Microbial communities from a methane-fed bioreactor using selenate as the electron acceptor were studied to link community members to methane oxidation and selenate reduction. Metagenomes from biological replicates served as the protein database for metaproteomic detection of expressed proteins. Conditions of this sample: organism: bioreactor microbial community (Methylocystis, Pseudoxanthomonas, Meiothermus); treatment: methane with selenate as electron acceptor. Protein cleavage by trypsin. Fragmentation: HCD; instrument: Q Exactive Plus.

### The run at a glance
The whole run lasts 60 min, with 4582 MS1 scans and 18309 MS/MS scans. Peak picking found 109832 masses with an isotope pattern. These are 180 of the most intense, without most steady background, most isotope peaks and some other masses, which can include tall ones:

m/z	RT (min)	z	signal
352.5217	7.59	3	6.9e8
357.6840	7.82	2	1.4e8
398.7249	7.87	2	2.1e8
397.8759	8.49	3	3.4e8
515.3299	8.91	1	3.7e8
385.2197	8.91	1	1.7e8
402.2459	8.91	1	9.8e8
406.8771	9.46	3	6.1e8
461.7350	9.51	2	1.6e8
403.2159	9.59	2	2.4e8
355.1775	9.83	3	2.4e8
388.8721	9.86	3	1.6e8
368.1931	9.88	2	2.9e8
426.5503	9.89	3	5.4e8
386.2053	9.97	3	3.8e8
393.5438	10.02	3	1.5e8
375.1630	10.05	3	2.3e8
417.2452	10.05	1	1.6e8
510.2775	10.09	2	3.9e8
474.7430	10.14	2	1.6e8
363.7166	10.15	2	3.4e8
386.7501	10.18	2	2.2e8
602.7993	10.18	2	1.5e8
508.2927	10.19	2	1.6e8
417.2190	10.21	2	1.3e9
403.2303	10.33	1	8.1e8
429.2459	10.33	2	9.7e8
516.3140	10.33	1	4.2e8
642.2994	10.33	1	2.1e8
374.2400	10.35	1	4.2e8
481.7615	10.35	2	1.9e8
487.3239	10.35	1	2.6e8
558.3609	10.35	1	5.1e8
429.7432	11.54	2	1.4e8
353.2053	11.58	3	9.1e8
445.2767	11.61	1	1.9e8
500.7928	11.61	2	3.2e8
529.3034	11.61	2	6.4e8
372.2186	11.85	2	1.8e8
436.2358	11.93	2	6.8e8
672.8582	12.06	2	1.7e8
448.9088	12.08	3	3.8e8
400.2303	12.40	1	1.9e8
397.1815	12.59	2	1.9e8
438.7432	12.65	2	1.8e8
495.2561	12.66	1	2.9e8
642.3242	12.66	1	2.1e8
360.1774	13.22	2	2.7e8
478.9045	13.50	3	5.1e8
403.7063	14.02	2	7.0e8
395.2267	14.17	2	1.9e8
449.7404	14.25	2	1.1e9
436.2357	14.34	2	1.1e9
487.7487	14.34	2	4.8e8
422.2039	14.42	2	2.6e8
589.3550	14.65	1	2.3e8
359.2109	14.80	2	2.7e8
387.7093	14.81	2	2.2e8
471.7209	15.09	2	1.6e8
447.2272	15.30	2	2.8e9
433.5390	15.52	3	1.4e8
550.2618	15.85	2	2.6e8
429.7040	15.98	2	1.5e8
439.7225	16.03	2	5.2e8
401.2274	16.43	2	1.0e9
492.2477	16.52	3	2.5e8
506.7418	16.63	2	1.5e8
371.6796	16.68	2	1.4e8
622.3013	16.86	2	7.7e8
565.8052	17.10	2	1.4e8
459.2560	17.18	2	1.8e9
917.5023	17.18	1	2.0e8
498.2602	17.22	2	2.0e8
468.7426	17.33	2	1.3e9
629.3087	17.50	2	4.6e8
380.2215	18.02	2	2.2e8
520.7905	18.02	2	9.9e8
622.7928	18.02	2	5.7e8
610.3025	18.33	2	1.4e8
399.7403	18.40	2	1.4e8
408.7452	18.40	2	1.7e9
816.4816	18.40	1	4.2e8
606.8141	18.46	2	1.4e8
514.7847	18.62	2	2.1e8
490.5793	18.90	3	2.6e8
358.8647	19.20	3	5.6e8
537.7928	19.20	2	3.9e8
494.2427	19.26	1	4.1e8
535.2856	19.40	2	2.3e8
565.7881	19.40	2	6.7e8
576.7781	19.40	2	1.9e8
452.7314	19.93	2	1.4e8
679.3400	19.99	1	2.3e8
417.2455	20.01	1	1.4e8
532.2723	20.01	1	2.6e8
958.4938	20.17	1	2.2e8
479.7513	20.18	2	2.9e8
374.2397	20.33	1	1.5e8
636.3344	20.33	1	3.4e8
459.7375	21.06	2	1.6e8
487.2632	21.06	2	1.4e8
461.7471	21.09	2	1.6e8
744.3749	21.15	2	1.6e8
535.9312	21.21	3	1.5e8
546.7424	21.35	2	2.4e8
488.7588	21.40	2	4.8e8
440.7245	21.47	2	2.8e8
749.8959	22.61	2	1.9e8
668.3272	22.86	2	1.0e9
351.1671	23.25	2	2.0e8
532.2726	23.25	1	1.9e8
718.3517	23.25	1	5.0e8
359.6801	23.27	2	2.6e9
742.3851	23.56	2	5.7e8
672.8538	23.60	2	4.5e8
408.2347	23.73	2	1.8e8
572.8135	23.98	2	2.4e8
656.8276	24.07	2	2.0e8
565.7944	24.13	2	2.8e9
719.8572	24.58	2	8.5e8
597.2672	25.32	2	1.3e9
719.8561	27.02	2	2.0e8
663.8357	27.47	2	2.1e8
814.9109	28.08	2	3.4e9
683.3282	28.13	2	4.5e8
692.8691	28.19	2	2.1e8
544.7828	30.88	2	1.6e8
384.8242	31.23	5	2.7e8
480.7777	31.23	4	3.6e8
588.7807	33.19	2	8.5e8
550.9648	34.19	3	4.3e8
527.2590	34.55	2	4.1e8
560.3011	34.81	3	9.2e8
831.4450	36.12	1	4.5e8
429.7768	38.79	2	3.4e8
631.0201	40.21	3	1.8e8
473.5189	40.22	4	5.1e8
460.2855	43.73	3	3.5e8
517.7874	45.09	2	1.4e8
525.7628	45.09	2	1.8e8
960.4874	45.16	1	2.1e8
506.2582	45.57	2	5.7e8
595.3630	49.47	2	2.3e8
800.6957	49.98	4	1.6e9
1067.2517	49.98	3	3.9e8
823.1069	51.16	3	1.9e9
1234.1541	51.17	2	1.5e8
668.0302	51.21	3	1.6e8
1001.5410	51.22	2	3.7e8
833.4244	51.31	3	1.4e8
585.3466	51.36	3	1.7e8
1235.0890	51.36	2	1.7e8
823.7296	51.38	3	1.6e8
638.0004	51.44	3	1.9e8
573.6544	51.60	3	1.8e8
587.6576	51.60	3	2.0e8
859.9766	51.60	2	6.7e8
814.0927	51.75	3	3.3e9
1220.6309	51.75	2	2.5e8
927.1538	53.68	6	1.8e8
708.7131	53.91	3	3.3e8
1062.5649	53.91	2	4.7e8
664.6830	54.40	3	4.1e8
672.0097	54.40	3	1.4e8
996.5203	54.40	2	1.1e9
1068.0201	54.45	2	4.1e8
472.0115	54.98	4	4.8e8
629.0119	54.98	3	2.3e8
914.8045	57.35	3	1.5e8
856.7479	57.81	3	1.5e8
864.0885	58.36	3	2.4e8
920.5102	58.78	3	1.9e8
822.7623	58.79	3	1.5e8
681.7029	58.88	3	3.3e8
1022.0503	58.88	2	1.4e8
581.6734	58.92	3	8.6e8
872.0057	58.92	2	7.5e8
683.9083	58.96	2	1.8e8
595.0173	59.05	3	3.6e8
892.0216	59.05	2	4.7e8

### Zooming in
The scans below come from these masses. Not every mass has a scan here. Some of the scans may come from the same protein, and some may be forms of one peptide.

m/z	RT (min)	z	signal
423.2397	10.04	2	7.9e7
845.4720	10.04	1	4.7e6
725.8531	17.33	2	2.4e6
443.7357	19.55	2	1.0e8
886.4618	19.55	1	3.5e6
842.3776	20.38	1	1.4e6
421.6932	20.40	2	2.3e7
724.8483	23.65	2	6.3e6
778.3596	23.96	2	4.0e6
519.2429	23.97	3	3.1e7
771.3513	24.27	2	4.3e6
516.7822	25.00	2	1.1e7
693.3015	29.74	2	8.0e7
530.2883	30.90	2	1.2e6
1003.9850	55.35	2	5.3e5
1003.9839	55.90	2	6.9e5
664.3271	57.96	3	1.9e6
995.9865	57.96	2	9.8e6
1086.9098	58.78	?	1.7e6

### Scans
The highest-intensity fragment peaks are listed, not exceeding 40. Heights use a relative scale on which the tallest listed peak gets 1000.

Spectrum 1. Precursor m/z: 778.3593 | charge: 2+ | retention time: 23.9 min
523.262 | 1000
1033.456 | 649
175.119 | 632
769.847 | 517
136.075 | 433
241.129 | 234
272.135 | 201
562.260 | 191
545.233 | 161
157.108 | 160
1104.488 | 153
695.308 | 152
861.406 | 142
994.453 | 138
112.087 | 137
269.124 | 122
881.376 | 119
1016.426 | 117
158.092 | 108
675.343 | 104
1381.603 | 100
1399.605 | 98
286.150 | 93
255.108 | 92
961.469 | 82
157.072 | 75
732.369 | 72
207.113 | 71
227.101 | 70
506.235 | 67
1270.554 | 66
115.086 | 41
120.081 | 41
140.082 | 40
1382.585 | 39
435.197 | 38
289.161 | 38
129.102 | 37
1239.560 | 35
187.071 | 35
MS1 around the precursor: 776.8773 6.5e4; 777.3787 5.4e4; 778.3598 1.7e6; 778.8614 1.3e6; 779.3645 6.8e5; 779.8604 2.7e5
Plausible peptides: not identified

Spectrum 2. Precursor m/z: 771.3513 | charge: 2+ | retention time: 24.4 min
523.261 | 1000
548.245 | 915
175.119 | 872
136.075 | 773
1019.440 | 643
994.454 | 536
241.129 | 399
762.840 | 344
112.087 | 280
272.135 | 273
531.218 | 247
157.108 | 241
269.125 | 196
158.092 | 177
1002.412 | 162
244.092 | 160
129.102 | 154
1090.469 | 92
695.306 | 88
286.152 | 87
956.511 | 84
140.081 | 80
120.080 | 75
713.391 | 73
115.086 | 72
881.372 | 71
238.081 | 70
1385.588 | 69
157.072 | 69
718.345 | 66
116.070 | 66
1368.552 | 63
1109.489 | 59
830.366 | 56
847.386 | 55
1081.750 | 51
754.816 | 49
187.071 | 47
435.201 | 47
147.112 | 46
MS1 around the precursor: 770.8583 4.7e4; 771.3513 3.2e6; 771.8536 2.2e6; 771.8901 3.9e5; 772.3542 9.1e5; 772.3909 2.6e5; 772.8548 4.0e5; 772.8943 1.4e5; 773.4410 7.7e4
Plausible peptides:
1. REFDLGEGDAYNR | weak, 50%
2. REFDIGEGDAYNR | weak, 50%
Marked peaks for the first candidate:
m/z 112.09: Imm-R-NH3
m/z 120.08: Imm-F
m/z 136.08: Imm-Y
m/z 157.11: y1-H2O
m/z 158.09: y1-NH3
m/z 175.12: y1
m/z 187.07: internal-GE
m/z 244.09: internal-GEG
m/z 269.13: b2-NH3
m/z 272.14: y2-NH3
m/z 286.15: b2
m/z 435.20: y3-NH3
m/z 523.26: y4
m/z 531.22: b4-NH3
m/z 548.25: b4
m/z 695.31: y6
m/z 718.35: b6
m/z 762.84: precursor-NH3++
m/z 830.37: b7-NH3
m/z 847.39: b7
m/z 881.37: y8
m/z 994.45: y9
m/z 1002.41: b9-NH3
m/z 1019.44: b9
m/z 1090.47: b10
m/z 1109.49: y10
m/z 1368.55: y12-NH3
m/z 1385.59: y12

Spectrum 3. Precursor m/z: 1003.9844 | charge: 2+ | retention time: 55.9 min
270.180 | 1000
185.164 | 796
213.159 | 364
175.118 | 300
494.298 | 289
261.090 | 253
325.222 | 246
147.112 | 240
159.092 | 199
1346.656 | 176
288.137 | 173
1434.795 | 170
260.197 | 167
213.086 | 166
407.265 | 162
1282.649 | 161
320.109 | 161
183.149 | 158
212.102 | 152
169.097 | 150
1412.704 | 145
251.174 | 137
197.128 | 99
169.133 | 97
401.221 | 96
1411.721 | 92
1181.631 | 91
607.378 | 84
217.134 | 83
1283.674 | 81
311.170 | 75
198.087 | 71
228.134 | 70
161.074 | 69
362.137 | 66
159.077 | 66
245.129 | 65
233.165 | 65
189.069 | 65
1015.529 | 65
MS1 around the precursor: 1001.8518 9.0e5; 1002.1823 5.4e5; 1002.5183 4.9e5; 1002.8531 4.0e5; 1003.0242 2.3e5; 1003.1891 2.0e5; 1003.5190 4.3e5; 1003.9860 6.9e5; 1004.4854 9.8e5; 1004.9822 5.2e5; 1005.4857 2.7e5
Plausible peptides:
1. LVGMMETTEM(ox)NFLSFLK | very strong, 99%
Marked peaks:
m/z 147.11: y1
m/z 161.07: internal-GM-CO
m/z 185.16: a2
m/z 189.07: internal-GM
m/z 213.16: b2
m/z 260.20: y2
m/z 261.09: internal-ME
m/z 270.18: b3
m/z 288.14: internal-VGM
m/z 320.11: internal-GMM
m/z 362.14: internal-MET
m/z 401.22: b4
m/z 407.27: y3
m/z 494.30: y4
m/z 607.38: y5
m/z 1015.53: y8
m/z 1346.66: y11

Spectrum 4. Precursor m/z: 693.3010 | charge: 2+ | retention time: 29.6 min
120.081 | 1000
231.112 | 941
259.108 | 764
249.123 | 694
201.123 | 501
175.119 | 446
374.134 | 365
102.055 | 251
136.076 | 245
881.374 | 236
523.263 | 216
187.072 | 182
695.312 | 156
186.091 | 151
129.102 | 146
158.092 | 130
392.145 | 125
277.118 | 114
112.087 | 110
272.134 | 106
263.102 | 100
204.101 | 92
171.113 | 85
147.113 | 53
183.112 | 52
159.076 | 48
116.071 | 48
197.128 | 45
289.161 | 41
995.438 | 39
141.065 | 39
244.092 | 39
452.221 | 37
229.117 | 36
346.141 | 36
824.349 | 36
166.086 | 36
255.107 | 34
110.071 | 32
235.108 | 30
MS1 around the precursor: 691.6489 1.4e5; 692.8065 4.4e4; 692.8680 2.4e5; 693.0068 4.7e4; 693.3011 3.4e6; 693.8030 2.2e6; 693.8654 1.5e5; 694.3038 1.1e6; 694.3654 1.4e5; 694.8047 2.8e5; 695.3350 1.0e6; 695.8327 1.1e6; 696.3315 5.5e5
Plausible peptides:
1. EFDLGEGDAYNR | weak, 50%
2. EFDIGEGDAYNR | weak, 50%
Marked peaks for the first candidate:
m/z 102.06: a1
m/z 112.09: Imm-R-NH3
m/z 120.08: Imm-F
m/z 136.08: Imm-Y
m/z 158.09: y1-NH3
m/z 159.08: internal-GE-CO
m/z 171.11: internal-LG
m/z 175.12: y1
m/z 187.07: internal-GE
m/z 201.12: internal-DL-CO
m/z 229.12: internal-DL
m/z 235.11: internal-AY
m/z 244.09: internal-GEG
m/z 249.12: a2
m/z 259.11: b2-H2O
m/z 263.10: internal-FD
m/z 272.13: y2-NH3
m/z 277.12: b2
m/z 289.16: y2
m/z 374.13: b3-H2O
m/z 392.15: b3
m/z 452.22: y3
m/z 523.26: y4
m/z 695.31: y6
m/z 824.35: y7
m/z 881.37: y8

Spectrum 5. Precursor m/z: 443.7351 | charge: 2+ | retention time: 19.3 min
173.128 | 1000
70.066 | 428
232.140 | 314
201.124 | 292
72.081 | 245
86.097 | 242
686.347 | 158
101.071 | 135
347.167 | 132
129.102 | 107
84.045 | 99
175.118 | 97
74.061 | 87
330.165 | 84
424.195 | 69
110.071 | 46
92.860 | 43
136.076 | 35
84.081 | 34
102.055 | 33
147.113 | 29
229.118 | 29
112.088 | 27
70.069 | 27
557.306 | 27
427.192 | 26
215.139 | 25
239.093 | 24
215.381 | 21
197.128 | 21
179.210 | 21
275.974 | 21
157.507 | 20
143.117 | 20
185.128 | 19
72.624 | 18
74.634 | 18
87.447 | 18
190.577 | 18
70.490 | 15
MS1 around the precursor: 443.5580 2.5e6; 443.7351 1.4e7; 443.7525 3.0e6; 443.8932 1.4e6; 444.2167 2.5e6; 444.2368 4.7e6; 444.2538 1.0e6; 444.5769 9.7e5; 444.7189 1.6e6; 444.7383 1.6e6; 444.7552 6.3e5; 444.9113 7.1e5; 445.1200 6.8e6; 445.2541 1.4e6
Plausible peptides:
1. TVELPN(deam)GR | very strong, 98%
Marked peaks:
m/z 70.07: Imm-P
m/z 72.08: Imm-V
m/z 74.06: a1
m/z 84.05: Imm-E-H2O
m/z 86.10: Imm-L/I
m/z 102.06: Imm-E
m/z 112.09: Imm-R-NH3
m/z 173.13: a2
m/z 175.12: y1
m/z 201.12: b2
m/z 229.12: internal-VE
m/z 232.14: y2
m/z 330.17: b3
m/z 347.17: y3
m/z 427.19: y4-NH3
m/z 557.31: y5
m/z 686.35: y6

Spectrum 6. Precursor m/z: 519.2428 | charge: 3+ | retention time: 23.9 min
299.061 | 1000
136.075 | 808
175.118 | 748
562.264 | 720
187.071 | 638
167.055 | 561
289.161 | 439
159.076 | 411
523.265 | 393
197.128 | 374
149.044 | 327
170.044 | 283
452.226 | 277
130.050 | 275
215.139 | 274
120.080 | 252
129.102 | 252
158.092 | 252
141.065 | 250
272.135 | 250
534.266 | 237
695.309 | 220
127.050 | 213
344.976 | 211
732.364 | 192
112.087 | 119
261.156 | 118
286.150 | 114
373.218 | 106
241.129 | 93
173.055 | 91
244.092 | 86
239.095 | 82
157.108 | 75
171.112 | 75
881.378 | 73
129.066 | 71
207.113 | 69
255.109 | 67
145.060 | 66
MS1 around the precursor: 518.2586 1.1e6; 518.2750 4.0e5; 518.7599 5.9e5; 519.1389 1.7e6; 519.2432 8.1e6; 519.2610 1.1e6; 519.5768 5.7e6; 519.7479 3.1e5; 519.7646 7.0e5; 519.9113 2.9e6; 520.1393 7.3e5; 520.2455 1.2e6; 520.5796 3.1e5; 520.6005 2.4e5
Plausible peptides: unidentified

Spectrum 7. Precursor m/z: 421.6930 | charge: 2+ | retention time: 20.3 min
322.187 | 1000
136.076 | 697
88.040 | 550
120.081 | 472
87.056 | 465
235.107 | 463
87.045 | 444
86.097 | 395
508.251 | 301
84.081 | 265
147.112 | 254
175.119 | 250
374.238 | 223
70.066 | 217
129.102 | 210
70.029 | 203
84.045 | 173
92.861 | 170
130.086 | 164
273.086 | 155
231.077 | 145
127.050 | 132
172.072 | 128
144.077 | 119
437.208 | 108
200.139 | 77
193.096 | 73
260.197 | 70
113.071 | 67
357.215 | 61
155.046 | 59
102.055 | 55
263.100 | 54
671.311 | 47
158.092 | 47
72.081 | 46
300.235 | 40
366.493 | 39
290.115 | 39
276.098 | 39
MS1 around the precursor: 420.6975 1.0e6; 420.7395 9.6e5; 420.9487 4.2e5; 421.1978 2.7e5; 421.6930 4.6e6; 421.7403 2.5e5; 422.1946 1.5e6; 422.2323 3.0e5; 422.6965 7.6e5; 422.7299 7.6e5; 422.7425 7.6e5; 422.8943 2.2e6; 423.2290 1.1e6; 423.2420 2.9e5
Plausible peptides:
1. NGYADFR | strong, 95%
Marked peaks:
m/z 87.06: a1
m/z 88.04: Imm-D
m/z 120.08: Imm-F
m/z 136.08: Imm-Y
m/z 144.08: a2
m/z 155.05: b2-NH3
m/z 158.09: y1-NH3
m/z 172.07: b2
m/z 175.12: y1
m/z 235.11: internal-YA
m/z 322.19: y2
m/z 508.25: y4
m/z 671.31: y5

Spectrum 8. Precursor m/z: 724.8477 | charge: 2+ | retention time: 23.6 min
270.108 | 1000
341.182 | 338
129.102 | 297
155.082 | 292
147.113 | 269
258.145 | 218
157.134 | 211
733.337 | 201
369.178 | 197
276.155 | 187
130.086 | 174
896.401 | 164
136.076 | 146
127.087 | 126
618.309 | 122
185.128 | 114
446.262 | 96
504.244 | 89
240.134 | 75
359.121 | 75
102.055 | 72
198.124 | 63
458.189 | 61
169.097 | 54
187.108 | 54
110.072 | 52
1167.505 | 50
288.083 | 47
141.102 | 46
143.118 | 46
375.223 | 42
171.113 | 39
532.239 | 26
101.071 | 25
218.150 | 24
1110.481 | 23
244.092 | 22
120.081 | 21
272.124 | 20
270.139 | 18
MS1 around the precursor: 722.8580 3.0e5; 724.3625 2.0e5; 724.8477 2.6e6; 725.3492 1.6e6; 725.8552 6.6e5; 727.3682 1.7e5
Plausible peptides:
1. LAPGDVYN(deam)GDAVEK | very strong, 99%
Marked peaks:
m/z 102.06: Imm-E
m/z 129.10: y1-H2O
m/z 130.09: y1-NH3
m/z 136.08: Imm-Y
m/z 147.11: y1
m/z 157.13: a2
m/z 185.13: b2
m/z 244.09: internal-GDA
m/z 258.15: y2-H2O
m/z 270.11: internal-PGD
m/z 272.12: internal-GDV
m/z 276.16: y2
m/z 288.08: internal-N(deam)GD
m/z 359.12: internal-N(deam)GDA
m/z 369.18: internal-PGDV
m/z 375.22: y3
m/z 446.26: y4
m/z 532.24: internal-PGDVY
m/z 618.31: y6
m/z 733.34: y7
m/z 896.40: y8
m/z 1110.48: y10
m/z 1167.51: y11

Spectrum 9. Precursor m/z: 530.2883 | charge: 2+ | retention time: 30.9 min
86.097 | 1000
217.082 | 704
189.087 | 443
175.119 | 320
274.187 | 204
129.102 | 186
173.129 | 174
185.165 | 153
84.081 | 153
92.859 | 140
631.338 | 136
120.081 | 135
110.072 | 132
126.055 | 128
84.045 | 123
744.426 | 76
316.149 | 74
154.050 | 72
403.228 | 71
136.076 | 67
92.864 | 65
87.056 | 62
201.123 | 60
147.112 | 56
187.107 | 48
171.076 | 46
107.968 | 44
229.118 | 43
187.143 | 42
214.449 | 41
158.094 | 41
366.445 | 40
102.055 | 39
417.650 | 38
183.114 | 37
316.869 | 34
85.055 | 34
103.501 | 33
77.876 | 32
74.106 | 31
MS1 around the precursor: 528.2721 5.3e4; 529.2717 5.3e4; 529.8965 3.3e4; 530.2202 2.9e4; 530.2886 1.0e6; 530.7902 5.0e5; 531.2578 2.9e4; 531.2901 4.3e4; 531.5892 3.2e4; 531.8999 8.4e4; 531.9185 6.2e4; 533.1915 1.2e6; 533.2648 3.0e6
Plausible peptides: no reliable match

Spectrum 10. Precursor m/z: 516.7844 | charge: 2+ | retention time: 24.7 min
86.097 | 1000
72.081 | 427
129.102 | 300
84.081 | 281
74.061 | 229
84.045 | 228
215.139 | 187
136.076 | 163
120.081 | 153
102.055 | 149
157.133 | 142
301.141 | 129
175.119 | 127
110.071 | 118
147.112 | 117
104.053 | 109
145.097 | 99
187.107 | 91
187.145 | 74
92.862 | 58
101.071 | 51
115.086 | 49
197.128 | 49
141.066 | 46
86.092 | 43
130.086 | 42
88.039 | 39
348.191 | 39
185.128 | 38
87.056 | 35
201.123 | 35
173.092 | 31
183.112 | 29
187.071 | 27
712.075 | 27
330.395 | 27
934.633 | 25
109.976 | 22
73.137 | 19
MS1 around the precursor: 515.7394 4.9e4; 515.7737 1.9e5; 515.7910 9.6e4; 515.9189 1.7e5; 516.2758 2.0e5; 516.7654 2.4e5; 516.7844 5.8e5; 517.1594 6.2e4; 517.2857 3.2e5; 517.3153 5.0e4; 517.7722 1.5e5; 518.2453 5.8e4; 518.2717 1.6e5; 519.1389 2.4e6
Plausible peptides: not identified

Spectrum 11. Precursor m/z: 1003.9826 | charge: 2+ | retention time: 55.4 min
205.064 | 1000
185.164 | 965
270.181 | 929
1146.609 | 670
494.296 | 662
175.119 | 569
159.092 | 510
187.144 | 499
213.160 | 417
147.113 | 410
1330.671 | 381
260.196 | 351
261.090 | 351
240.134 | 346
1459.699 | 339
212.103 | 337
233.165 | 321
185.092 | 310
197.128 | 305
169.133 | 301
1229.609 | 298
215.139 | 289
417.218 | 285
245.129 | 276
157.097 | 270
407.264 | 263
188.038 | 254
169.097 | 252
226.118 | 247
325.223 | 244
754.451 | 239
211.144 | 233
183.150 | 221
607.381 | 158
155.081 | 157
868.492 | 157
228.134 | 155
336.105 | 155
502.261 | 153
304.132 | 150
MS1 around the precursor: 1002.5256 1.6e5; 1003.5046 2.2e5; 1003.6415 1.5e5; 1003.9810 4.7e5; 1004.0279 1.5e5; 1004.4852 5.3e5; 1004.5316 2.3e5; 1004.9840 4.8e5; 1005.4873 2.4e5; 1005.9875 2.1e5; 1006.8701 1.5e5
Same precursor as scan 3. A modification may sit on another residue here, which would move the fragments between the two sites. The peaks in common include scan 3's b2, b3, y1, y2, y3, y4 and y5.
Plausible peptides:
1. LVGM(ox)METTEMNFLSFLK | moderate, 75%
2. LVGMM(ox)ETTEMNFLSFLK | very weak, 20%
Marked peaks for the first candidate:
m/z 147.11: y1
m/z 157.10: internal-VG
m/z 185.16: a2
m/z 205.06: internal-GM(ox)
m/z 213.16: b2
m/z 260.20: y2
m/z 261.09: internal-ME
m/z 270.18: b3
m/z 304.13: internal-VGM(ox)
m/z 336.11: internal-GM(ox)M
m/z 407.26: y3
m/z 417.22: b4
m/z 494.30: y4
m/z 607.38: y5
m/z 754.45: y6
m/z 868.49: y7
m/z 1229.61: y10
m/z 1330.67: y11
m/z 1459.70: y12

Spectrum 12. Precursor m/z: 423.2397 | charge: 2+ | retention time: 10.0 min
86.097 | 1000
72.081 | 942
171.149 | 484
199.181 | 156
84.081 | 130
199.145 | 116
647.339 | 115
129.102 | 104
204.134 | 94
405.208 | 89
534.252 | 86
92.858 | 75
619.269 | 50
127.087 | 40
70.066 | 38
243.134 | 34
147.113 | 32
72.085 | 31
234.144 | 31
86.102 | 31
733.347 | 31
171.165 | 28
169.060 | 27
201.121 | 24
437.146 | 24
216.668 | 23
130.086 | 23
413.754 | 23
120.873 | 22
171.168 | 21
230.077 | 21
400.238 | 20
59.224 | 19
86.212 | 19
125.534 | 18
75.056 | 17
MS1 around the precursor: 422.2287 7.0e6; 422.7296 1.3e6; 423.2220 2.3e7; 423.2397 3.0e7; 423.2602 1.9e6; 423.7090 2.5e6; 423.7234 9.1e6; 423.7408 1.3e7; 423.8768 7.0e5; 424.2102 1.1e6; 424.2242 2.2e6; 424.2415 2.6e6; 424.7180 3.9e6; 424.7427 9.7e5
Plausible peptides:
1. VVIEGNSK | very strong, 98%
Marked peaks:
m/z 72.08: Imm-V
m/z 84.08: Imm-K-NH3
m/z 86.10: Imm-L/I
m/z 129.10: y1-H2O
m/z 130.09: y1-NH3
m/z 147.11: y1
m/z 171.15: a2
m/z 199.15: b2
m/z 234.14: y2
m/z 243.13: internal-IE
m/z 405.21: y4
m/z 534.25: y5
m/z 647.34: y6

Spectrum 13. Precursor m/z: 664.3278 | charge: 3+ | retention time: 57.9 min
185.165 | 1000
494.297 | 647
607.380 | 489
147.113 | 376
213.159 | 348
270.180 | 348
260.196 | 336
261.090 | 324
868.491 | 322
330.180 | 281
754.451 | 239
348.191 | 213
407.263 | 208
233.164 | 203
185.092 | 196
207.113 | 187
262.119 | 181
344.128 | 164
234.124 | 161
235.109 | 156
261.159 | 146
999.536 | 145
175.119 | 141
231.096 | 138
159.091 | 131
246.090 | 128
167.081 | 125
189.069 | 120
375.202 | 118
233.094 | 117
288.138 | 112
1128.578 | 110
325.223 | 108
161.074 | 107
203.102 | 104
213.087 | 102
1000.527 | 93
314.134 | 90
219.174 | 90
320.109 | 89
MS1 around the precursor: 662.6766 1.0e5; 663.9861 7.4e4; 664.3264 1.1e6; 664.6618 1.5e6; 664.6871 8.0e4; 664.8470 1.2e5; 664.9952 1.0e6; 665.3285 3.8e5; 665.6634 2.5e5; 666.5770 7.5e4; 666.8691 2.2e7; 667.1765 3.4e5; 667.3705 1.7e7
Relative to scan 3, the neutral mass is about 15.99 Da lighter. The peaks in common include that scan's b2, b3, y1, y2, y3, y4 and y5. Shifted by that mass: that scan's y8 to 999.54.
Plausible peptides:
1. LVGMMETTEMNFLSFLK | very strong, 99%
Marked peaks:
m/z 147.11: y1
m/z 161.07: internal-GM-CO
m/z 185.09: internal-TT-H2O
m/z 185.17: a2
m/z 189.07: internal-GM
m/z 203.10: internal-TT
m/z 207.11: internal-SF-CO
m/z 213.09: internal-ET-H2O
m/z 213.16: b2
m/z 231.10: internal-ET
m/z 233.09: internal-ME-CO
m/z 233.16: internal-FL-CO
m/z 234.12: internal-NF-CO
m/z 235.11: internal-SF
m/z 246.09: internal-MN
m/z 260.20: y2
m/z 261.09: internal-ME
m/z 261.16: internal-FL
m/z 262.12: internal-NF
m/z 270.18: b3
m/z 288.14: internal-VGM
m/z 320.11: internal-GMM
m/z 330.18: internal-FLS-H2O
m/z 348.19: internal-FLS
m/z 375.20: internal-NFL
m/z 407.26: y3
m/z 494.30: y4
m/z 607.38: y5
m/z 754.45: y6
m/z 868.49: y7
m/z 999.54: y8
m/z 1128.58: y9

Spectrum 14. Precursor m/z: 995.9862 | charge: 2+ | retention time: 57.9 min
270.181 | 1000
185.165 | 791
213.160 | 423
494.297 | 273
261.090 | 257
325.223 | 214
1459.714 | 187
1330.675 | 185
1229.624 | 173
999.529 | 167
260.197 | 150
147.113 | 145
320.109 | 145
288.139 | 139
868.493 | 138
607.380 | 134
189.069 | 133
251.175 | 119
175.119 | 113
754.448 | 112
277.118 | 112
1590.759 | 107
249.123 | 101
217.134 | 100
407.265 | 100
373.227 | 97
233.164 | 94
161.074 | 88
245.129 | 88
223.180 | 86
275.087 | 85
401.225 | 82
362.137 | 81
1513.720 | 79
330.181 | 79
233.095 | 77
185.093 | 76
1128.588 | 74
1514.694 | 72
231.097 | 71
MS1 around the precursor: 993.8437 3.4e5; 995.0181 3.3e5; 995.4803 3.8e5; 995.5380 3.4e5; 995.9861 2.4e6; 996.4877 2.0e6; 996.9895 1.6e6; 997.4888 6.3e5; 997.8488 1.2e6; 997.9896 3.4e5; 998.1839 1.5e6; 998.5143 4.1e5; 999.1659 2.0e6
Same neutral mass as scan 13, in a different charge state and at about the same time. Recurring here: that scan's y1, y2, y3, y4, y5, y6, y7 and y8.
Plausible peptides:
1. LVGMMETTEMNFLSFLK | very strong, 99%
Marked peaks:
m/z 147.11: y1
m/z 161.07: internal-GM-CO
m/z 185.17: a2
m/z 189.07: internal-GM
m/z 213.16: b2
m/z 231.10: internal-ET
m/z 233.10: internal-ME-CO
m/z 260.20: y2
m/z 261.09: internal-ME
m/z 270.18: b3
m/z 288.14: internal-VGM
m/z 320.11: internal-GMM
m/z 362.14: internal-MET
m/z 373.23: a4
m/z 401.23: b4
m/z 407.27: y3
m/z 494.30: y4
m/z 607.38: y5
m/z 754.45: y6
m/z 868.49: y7
m/z 999.53: y8
m/z 1229.62: y10
m/z 1330.68: y11
m/z 1459.71: y12
m/z 1590.76: y13

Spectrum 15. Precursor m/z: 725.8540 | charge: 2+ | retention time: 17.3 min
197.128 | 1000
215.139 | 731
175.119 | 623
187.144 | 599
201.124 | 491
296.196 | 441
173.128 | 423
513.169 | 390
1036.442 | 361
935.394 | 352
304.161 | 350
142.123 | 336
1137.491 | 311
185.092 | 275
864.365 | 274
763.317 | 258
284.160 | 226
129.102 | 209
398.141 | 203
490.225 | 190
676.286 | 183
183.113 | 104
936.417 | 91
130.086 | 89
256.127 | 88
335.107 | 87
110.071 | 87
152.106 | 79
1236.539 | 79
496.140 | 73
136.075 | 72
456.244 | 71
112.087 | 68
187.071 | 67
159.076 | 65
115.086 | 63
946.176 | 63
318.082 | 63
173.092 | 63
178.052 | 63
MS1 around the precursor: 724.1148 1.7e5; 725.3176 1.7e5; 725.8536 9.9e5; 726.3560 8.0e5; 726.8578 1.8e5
Plausible peptides:
1. LTVTTATSGEGEER | very strong, 99%
Marked peaks:
m/z 112.09: Imm-R-NH3
m/z 159.08: internal-GE-CO
m/z 173.09: internal-TA
m/z 173.13: internal-TV-CO
m/z 175.12: y1
m/z 183.11: internal-TV-H2O
m/z 187.07: internal-GE
m/z 187.14: a2
m/z 197.13: b2-H2O
m/z 201.12: internal-TV
m/z 215.14: b2
m/z 296.20: b3-H2O
m/z 304.16: y2
m/z 490.23: y4
m/z 676.29: y6
m/z 763.32: y7
m/z 864.37: y8
m/z 935.39: y9
m/z 1036.44: y10
m/z 1137.49: y11

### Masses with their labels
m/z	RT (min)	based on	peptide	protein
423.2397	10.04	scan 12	VVIEGNSK	a variant or close relative of bamA
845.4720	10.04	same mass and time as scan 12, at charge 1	VVIEGNSK	a variant or close relative of bamA
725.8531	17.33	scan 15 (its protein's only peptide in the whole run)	LTVTTATSGEGEER	infB (rests on one peptide)
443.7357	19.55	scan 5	TVELPN(deam)GR	a variant or close relative of bamA
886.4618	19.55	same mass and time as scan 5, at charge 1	TVELPN(deam)GR	a variant or close relative of bamA
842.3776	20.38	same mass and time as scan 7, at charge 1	NGYADFR	bamA
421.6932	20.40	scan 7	NGYADFR	bamA
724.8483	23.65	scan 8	LAPGDVYN(deam)GDAVEK	bamA
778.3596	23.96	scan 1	unknown	-
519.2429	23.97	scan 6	unknown	-
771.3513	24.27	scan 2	REFDLGEGDAYNR (I or L uncertain)	bamA
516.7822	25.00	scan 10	unknown	-
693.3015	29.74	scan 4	EFDLGEGDAYNR (I or L uncertain)	bamA
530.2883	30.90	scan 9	unknown	-
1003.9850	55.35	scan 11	LVGM(ox)METTEMNFLSFLK (site uncertain)	bamA
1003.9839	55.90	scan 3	LVGMMETTEM(ox)NFLSFLK	bamA
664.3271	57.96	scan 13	LVGMMETTEMNFLSFLK	bamA
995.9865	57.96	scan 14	LVGMMETTEMNFLSFLK	bamA
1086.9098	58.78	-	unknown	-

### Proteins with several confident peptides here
- Scans 2, 3, 4, 5, 7, 8, 11, 12, 13 and 14: 7 peptides of Outer membrane protein assembly factor BamA (bamA, A0ABX6EGE8, Methylocystis rosea) or of its close relatives.